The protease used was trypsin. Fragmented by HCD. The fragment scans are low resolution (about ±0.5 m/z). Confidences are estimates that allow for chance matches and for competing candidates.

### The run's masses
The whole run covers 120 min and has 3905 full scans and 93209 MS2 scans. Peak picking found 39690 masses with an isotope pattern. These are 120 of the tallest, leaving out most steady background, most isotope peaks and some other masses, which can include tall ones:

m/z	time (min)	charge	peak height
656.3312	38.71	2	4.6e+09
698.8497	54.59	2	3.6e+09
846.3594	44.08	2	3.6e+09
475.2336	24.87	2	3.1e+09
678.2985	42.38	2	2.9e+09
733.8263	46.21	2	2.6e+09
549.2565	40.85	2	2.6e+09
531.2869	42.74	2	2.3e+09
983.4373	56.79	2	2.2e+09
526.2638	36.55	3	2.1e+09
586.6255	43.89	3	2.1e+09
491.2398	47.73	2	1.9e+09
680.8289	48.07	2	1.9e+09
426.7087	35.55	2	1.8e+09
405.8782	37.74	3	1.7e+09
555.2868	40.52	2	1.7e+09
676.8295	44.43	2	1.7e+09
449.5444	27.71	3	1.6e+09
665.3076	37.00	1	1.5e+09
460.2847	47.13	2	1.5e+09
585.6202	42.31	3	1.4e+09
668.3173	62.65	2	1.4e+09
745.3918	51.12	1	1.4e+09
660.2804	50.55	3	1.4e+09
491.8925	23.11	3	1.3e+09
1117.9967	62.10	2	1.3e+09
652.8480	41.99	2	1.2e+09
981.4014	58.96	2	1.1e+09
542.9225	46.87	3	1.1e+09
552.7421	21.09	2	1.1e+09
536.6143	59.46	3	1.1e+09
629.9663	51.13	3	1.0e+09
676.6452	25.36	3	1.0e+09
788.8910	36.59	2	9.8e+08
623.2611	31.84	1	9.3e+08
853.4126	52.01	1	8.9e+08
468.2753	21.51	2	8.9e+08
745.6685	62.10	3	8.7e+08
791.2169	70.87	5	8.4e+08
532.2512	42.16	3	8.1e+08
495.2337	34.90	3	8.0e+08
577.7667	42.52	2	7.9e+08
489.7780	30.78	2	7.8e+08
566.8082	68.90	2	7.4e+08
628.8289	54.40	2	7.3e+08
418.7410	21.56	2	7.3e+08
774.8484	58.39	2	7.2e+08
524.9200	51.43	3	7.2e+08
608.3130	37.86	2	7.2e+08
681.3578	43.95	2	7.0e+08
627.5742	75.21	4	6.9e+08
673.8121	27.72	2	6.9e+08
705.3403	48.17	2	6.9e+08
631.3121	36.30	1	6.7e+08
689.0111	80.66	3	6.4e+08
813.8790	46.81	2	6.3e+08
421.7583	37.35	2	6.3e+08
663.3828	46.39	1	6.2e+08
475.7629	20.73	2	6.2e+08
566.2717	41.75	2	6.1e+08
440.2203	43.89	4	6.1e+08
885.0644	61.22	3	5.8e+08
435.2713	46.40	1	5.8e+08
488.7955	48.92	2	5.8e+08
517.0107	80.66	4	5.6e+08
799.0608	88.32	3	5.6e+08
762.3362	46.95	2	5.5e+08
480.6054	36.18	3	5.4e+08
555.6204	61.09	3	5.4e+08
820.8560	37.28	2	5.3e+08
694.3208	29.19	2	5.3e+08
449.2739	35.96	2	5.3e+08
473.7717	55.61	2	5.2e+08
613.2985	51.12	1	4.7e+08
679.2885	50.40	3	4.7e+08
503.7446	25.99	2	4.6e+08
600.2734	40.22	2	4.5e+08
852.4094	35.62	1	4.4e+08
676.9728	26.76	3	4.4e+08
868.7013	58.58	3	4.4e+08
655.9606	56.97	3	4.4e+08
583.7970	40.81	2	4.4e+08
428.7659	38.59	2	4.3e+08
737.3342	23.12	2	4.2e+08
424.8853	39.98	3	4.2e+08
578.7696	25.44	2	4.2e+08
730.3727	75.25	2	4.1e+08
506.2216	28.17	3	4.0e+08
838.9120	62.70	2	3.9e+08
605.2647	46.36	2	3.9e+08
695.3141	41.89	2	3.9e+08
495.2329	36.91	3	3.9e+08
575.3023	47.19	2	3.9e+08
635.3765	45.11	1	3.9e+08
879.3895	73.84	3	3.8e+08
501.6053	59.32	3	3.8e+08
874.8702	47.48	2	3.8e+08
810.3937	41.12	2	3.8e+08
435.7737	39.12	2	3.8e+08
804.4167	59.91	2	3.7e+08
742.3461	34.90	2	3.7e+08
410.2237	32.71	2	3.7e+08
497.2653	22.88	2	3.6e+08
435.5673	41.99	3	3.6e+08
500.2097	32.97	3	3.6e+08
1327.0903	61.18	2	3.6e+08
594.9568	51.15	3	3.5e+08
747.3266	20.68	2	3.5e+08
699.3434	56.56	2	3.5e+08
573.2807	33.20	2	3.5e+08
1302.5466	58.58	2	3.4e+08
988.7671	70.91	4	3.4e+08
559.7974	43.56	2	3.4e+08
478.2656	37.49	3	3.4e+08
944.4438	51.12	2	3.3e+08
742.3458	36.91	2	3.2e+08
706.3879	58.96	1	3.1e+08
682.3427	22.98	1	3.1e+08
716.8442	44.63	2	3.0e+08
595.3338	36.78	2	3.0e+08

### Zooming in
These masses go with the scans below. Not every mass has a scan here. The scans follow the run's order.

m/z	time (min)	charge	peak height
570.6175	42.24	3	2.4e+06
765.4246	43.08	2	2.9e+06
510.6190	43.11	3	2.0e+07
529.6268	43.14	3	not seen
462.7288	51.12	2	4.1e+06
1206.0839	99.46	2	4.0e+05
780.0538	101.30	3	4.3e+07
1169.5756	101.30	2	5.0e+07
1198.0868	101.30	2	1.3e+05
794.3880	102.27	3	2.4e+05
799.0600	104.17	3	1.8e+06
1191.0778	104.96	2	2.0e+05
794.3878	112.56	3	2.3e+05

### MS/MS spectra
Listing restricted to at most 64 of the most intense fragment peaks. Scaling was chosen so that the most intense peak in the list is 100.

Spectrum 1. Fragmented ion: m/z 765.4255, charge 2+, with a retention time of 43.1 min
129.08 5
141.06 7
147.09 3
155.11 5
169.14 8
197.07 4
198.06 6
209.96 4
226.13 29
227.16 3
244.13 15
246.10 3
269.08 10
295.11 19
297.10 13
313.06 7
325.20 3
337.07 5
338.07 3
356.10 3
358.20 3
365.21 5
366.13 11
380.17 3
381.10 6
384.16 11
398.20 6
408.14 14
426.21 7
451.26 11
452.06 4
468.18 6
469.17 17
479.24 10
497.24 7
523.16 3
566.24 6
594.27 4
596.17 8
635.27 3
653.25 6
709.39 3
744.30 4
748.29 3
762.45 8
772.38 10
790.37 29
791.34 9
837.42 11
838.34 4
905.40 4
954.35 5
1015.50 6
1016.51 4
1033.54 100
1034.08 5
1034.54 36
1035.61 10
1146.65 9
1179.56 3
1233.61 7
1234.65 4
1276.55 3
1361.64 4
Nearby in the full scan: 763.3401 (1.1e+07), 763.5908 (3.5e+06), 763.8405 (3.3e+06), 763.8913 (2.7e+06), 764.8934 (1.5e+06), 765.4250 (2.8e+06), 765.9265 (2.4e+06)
Top candidate: APGASIPVAGLGASHPK
Conf.: 0.99
Could also be: none found
Peak identities: 129.08: y1-H2O+, 141.06: a2+, 147.09: y1+, 169.14: b2+, 198.06: a3+, 226.13: b3+, 244.13: y2+, 269.08: a4+, 297.10: b4+, 356.10: a5+, 366.13: b5-H2O+, 381.10: y3+, 384.16: b5+, 451.26: y4-NH3+, 468.18: y4+, 469.17: a6+ or y10++, 479.24: b6-H2O+, 497.24: b6+, 566.24: a7+, 594.27: b7+, 596.17: y6+, 709.39: y7+, 748.29: y8-H2O+, 837.42: y9+, 838.34: y9+ isotope, 1015.50: y11-H2O+, 1033.54: y11+, 1146.65: y12+, 1233.61: y13+, 1234.65: y13+ isotope, 1361.64: y15+

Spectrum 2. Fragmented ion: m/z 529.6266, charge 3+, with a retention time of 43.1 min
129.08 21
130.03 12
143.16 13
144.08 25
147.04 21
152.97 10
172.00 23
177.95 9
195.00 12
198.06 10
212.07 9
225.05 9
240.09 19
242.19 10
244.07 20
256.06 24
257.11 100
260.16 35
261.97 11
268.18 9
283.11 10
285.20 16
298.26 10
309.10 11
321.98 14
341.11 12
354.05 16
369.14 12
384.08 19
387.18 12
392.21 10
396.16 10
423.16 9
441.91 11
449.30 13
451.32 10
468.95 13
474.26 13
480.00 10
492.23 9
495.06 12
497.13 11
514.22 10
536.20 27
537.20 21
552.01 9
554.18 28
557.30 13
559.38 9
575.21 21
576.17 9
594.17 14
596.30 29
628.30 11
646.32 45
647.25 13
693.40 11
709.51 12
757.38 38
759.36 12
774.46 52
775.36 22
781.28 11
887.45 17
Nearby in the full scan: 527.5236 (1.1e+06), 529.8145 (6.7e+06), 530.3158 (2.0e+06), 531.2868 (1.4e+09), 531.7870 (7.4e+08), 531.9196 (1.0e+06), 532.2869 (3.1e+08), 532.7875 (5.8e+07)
Relative to scan 1, the neutral mass is about 57.02 Da heavier. The peaks in common include that scan's y1+, y2+ and y6+. Moved by the same mass: scan 1's b3+ to 283.11, b4+ to 354.05, b6+ to 554.18.
Top candidate: [Carbamidomethyl]-APGASIPVAGLGASHPK
Conf.: 0.80
Could also be: another sequence or form [0.20]
Peak identities: 129.08: b1+ or y1-H2O+, 147.04: y1+, 198.06: a2+, 244.07: y2+, 283.11: b3+, 354.05: b4+, 423.16: b5-H2O+, 468.95: y10++, 536.20: b6-H2O+, 554.18: b6+, 596.30: y6+

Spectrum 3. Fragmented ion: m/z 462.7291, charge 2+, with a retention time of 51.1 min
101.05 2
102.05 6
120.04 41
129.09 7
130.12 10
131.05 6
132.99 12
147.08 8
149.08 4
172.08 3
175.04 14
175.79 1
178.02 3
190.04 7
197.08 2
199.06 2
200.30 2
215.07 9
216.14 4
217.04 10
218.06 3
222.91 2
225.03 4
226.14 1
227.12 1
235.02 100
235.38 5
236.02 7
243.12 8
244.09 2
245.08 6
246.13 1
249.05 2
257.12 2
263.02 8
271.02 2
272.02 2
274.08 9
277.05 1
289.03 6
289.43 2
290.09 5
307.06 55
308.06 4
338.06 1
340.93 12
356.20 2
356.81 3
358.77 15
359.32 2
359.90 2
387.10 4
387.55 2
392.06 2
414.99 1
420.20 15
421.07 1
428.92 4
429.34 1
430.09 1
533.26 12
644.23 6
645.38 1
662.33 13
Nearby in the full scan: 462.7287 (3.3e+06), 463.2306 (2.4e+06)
Top candidate: DFELLC[Carbamidomethyl]K
Conf.: 0.99
Could also be: none found
Peak identities: 120.04: imm(F), 129.09: y1-H2O+, 130.12: y1-NH3+, 147.08: y1+, 235.02: a2+, 245.08: b2-H2O+, 263.02: b2+, 289.03: y2-H2O+, 307.06: y2+, 392.06: b3+, 420.20: y3+, 421.07: y3+ isotope, 533.26: y4+, 644.23: y5-H2O+, 662.33: y5+

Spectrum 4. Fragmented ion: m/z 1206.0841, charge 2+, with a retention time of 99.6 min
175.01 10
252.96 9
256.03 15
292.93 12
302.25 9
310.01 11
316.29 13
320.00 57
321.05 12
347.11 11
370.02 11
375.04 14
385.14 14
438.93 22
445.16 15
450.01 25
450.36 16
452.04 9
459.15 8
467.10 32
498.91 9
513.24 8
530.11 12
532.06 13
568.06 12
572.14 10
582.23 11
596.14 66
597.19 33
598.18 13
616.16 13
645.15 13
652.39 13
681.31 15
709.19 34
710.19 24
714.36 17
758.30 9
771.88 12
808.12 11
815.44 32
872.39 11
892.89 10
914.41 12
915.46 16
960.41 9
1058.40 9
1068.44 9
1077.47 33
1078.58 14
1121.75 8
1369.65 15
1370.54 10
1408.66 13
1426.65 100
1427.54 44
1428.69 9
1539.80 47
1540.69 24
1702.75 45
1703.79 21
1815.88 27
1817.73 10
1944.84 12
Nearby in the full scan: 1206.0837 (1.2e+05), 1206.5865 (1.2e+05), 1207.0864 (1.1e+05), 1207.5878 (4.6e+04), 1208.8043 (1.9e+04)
Top candidate: [Carbamidomethyl]-M[Oxidation]DFELYLGYEYVTALQNLR
Conf.: 0.65
Could also be: M[Oxidation]D[Carbamidomethyl]FELYLGYEYVTALQNLR [0.10]; another sequence or form [0.25]
Positional isomers that this scan does not fully resolve.
Peak identities for the first candidate: 175.01: y1+, 320.00: b2+, 385.14: y3-NH3+, 450.01: b3-NH3+, 467.10: b3+, 513.24: y4-NH3+, 530.11: y4+, 568.06: a4+, 596.14: b4+, 597.19: b4+ isotope, 681.31: a5+, 709.19: b5+, 714.36: y6+, 815.44: y7+, 872.39: b6+, 914.41: y8+, 1077.47: y9+, 1078.58: y9+ isotope, 1369.65: y11+, 1370.54: y11+ isotope, 1408.66: y12-H2O+, 1426.65: y12+, 1427.54: y12+ isotope, 1539.80: y13+, 1540.69: y13+ isotope, 1702.75: y14+, 1703.79: y14+ isotope, 1815.88: y15+, 1944.84: y16+

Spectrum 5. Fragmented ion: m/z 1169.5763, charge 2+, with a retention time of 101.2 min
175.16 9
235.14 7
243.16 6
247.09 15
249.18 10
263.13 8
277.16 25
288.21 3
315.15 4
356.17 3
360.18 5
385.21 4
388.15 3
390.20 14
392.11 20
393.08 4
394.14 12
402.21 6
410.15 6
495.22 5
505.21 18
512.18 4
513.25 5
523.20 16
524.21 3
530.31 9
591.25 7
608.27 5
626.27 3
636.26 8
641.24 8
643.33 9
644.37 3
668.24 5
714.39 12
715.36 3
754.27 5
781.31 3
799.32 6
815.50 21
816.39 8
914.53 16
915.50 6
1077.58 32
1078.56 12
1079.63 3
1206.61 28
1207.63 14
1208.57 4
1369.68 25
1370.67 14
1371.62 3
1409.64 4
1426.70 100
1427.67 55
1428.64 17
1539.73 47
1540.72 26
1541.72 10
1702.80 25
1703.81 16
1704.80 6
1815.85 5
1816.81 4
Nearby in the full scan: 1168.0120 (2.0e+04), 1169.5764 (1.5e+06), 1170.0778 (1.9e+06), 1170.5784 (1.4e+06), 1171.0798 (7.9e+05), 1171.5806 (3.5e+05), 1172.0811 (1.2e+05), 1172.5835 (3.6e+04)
Top candidate: MDFELYLGYEYVTALQNLR
Conf.: 0.99
Could also be: none found
Peak identities: 175.16: y1+, 247.09: b2+, 288.21: y2+, 385.21: y3-NH3+, 394.14: b3+, 402.21: y3+, 495.22: a4+, 505.21: b4-H2O+, 512.18: y4-H2O+, 513.25: y4-NH3+, 523.20: b4+, 524.21: b4+ isotope, 530.31: y4+, 608.27: a5+, 626.27: y5-NH3+, 636.26: b5+, 643.33: y5+, 644.37: y5+ isotope, 714.39: y6+, 715.36: y6+ isotope, 781.31: b6-H2O+, 799.32: b6+, 815.50: y7+, 816.39: y7+ isotope, 914.53: y8+, 915.50: y8+ isotope, 1077.58: y9+, 1078.56: y9+ isotope, 1206.61: y10+, 1207.63: y10+ isotope, 1369.68: y11+, 1370.67: y11+ isotope, 1409.64: y12-NH3+, 1426.70: y12+, 1427.67: y12+ isotope, 1539.73: y13+, 1540.72: y13+ isotope, 1702.80: y14+, 1703.81: y14+ isotope, 1815.85: y15+, 1816.81: y15+ isotope

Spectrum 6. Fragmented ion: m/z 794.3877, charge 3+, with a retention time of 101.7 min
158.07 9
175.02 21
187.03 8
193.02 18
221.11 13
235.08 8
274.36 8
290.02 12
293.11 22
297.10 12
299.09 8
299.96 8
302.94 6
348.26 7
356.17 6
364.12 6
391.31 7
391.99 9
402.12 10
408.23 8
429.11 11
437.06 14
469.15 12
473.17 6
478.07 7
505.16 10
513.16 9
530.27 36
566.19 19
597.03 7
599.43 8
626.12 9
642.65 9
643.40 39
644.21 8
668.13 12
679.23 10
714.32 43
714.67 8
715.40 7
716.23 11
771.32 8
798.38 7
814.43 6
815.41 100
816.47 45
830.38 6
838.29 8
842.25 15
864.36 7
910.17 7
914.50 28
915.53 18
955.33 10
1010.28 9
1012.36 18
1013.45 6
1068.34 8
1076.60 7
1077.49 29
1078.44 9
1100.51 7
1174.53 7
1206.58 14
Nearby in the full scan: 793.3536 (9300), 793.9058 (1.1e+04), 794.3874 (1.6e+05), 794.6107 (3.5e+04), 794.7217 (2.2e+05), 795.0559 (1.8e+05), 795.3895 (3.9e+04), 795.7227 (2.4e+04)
Against scan 5, this peptide measures about 43.00 Da heavier. Recurring here: that scan's y3+, y4+, y5+, y6+, y7+, y8+, y9+ and y10+. Shifted by that mass: that scan's b2+ to 290.02, b3+ to 437.06, b4+ to 566.19, b5+ to 679.23, b6+ to 842.25.
Top candidate: [Carbamyl]-MDFELYLGYEYVTALQNLR
Conf.: 0.80
Could also be: another sequence or form [0.20]
Peak identities: 158.07: y1-NH3+, 175.02: y1+ or b1+, 290.02: b2+, 402.12: y3+, 408.23: y7++, 437.06: b3+, 513.16: y4-NH3+, 530.27: y4+, 566.19: b4+, 643.40: y5+, 644.21: y5+ isotope, 679.23: b5+, 714.32: y6+, 798.38: y7-NH3+, 815.41: y7+, 816.47: y7+ isotope, 842.25: b6+, 914.50: y8+, 915.53: y8+ isotope, 955.33: b7+, 1012.36: b8+, 1013.45: b8+ isotope, 1077.49: y9+, 1078.44: y9+ isotope, 1206.58: y10+

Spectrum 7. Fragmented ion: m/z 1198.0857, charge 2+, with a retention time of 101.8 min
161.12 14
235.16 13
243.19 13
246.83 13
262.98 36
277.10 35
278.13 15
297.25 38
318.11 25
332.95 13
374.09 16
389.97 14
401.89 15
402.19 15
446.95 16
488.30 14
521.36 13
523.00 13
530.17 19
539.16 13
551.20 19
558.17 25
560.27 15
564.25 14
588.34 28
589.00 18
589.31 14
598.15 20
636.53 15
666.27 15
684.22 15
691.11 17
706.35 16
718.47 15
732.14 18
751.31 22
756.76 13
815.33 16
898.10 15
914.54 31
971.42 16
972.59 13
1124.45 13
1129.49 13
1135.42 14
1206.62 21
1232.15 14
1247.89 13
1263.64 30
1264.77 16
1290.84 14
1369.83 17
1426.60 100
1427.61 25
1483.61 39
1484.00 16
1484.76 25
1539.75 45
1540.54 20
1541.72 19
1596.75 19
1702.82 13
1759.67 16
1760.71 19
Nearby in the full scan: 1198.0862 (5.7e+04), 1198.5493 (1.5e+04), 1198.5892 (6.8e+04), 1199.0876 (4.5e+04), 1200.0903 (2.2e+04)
Against scan 5, this peptide measures about 57.02 Da heavier. Shared peaks include that scan's b4+, y3+, y4+, y7+ and y8+. Shifted by that mass: that scan's y10+ to 1263.64, y11+ to 1426.60, y12+ to 1483.61, y13+ to 1596.75, y14+ to 1759.67.
Top candidate: MDFELYLGYE[Carbamidomethyl]YVTALQNLR
Conf.: 0.55
Could also be: another sequence or form [0.45]
Peak identities: 402.19: y3+, 523.00: b4+, 530.17: y4+, 539.16: y9++, 815.33: y7+, 914.54: y8+, 1263.64: y10+, 1264.77: y10+ isotope, 1426.60: y11+, 1427.61: y11+ isotope, 1483.61: y12+, 1596.75: y13+, 1759.67: y14+, 1760.71: y14+ isotope

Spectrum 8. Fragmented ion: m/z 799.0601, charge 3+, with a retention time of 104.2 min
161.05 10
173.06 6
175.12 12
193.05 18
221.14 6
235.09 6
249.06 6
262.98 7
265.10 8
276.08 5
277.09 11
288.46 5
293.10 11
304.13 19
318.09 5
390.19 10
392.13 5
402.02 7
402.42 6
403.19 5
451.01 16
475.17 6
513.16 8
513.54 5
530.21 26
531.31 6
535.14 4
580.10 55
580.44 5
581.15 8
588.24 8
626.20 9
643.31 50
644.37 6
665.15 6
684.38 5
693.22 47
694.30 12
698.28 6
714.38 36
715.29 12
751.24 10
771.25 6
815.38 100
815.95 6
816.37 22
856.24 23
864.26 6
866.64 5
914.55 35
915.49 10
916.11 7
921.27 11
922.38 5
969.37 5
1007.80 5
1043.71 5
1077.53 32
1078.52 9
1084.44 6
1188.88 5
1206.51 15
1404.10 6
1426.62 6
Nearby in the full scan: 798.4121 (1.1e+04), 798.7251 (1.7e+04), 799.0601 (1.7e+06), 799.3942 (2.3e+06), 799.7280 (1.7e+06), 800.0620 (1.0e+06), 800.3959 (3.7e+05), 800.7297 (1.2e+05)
Compared with scan 5, the neutral mass is about 57.02 Da heavier. Recurring here: scan 5's y4+, y5+, y6+, y7+, y8+, y9+, y10+ and y12+. Shifted by that mass: that scan's b2+ to 304.13, b3+ to 451.01, b4+ to 580.10, b5+ to 693.22, b6+ to 856.24.
Top candidate: [Carbamidomethyl]-MDFELYLGYEYVTALQNLR
Conf.: 0.55
Could also be: M[Carbamidomethyl]DFELYLGYEYVTALQNLR [0.15]; another sequence or form [0.30]
Positional isomers that this scan does not fully resolve.
Peak identities for the first candidate: 161.05: a1+, 175.12: y1+, 276.08: a2+, 304.13: b2+, 451.01: b3+, 513.16: y4-NH3+, 530.21: y4+, 531.31: y4+ isotope, 580.10: b4+, 626.20: y5-NH3+, 643.31: y5+, 644.37: y5+ isotope, 693.22: b5+, 694.30: b5+ isotope, 714.38: y6+, 715.29: y6+ isotope, 815.38: y7+, 856.24: b6+, 914.55: y8+, 915.49: y8+ isotope, 969.37: b7+, 1077.53: y9+, 1078.52: y9+ isotope, 1206.51: y10+, 1426.62: y12+

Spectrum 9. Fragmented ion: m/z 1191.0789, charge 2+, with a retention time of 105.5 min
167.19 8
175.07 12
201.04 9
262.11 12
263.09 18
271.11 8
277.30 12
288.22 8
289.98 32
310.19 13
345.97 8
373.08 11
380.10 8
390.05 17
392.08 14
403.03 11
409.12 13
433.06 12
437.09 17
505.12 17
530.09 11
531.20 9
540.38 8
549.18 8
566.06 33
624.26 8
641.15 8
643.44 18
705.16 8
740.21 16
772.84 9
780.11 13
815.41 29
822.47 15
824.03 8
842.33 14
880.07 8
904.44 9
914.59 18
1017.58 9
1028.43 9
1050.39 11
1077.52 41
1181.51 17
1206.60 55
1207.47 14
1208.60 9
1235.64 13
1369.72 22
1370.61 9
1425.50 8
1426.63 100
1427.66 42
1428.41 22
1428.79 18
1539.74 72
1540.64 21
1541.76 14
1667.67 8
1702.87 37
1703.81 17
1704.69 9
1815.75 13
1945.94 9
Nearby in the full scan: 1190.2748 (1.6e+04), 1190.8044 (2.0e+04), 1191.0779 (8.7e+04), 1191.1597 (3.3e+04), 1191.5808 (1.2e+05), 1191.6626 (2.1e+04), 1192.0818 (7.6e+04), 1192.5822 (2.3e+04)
Against scan 5, the neutral mass is about 43.01 Da heavier. Shared peaks include that scan's y7+, y8+, y9+, y10+, y11+, y12+, y13+ and y14+. Shifted by that mass: that scan's b2+ to 289.98, b3+ to 437.09, b4+ to 566.06, b6+ to 842.33.
Top candidate: [Carbamyl]-MDFELYLGYEYVTALQNLR
Conf.: 0.70
Could also be: another sequence or form [0.30]
Peak identities: 175.07: y1+ or b1+, 262.11: a2+, 271.11: y2-NH3+, 288.22: y2+, 289.98: b2+, 409.12: a3+, 437.09: b3+, 566.06: b4+, 643.44: y5+, 815.41: y7+, 842.33: b6+, 914.59: y8+, 1077.52: y9+, 1206.60: y10+, 1207.47: y10+ isotope, 1369.72: y11+, 1370.61: y11+ isotope, 1426.63: y12+, 1427.66: y12+ isotope, 1539.74: y13+, 1540.64: y13+ isotope, 1667.67: b13+, 1702.87: y14+, 1703.81: y14+ isotope

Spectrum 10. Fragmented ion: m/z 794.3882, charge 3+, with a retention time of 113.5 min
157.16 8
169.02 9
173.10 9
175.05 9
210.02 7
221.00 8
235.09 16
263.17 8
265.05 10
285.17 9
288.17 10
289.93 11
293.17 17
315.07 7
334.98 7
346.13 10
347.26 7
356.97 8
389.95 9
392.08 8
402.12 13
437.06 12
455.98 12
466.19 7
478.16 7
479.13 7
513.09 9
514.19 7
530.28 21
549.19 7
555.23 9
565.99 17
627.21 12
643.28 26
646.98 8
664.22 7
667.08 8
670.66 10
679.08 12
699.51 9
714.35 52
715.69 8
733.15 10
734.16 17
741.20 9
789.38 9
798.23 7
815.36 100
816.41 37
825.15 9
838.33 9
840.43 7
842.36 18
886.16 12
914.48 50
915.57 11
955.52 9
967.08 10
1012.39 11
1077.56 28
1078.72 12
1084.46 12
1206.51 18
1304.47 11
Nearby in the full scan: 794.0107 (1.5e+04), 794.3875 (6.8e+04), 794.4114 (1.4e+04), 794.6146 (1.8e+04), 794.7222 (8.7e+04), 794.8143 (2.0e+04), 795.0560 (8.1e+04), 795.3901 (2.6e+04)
Compared with scan 5, the neutral mass is about 43.00 Da heavier. The peaks in common include that scan's y3+, y4+, y5+, y6+, y7+, y8+, y9+ and y10+. Moved by the same mass: that scan's b2+ to 289.93, b3+ to 437.06, b4+ to 565.99, b5+ to 679.08, b6+ to 842.36.
Top candidate: [Carbamyl]-MDFELYLGYEYVTALQNLR
Conf.: 0.70
Could also be: another sequence or form [0.30]
Peak identities: 157.16: y1-H2O+, 175.05: y1+, 288.17: y2+, 289.93: b2+, 402.12: y3+, 437.06: b3+, 478.16: b7++, 530.28: y4+, 565.99: b4+, 643.28: y5+, 679.08: b5+, 714.35: y6+, 734.16: b11++, 815.36: y7+, 816.41: y7+ isotope, 842.36: b6+, 914.48: y8+, 915.57: y8+ isotope, 1012.39: b8+, 1077.56: y9+, 1078.72: y9+ isotope, 1206.51: y10+, 1304.47: b10+

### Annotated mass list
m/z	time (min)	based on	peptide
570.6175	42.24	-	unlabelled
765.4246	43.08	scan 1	APGASIPVAGLGASHPK
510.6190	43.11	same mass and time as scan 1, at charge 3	APGASIPVAGLGASHPK
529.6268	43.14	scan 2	[Carbamidomethyl]-APGASIPVAGLGASHPK (uncertain)
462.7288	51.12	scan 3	DFELLC[Carbamidomethyl]K
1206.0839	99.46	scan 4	[Carbamidomethyl]-M[Oxidation]DFELYLGYEYVTALQNLR (uncertain)
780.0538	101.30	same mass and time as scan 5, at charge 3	MDFELYLGYEYVTALQNLR
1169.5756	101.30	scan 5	MDFELYLGYEYVTALQNLR
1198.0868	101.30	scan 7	MDFELYLGYE[Carbamidomethyl]YVTALQNLR (uncertain)
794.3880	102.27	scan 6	[Carbamyl]-MDFELYLGYEYVTALQNLR (uncertain)
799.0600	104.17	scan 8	[Carbamidomethyl]-MDFELYLGYEYVTALQNLR (uncertain)
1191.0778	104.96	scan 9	[Carbamyl]-MDFELYLGYEYVTALQNLR (uncertain)
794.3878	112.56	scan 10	[Carbamyl]-MDFELYLGYEYVTALQNLR (uncertain)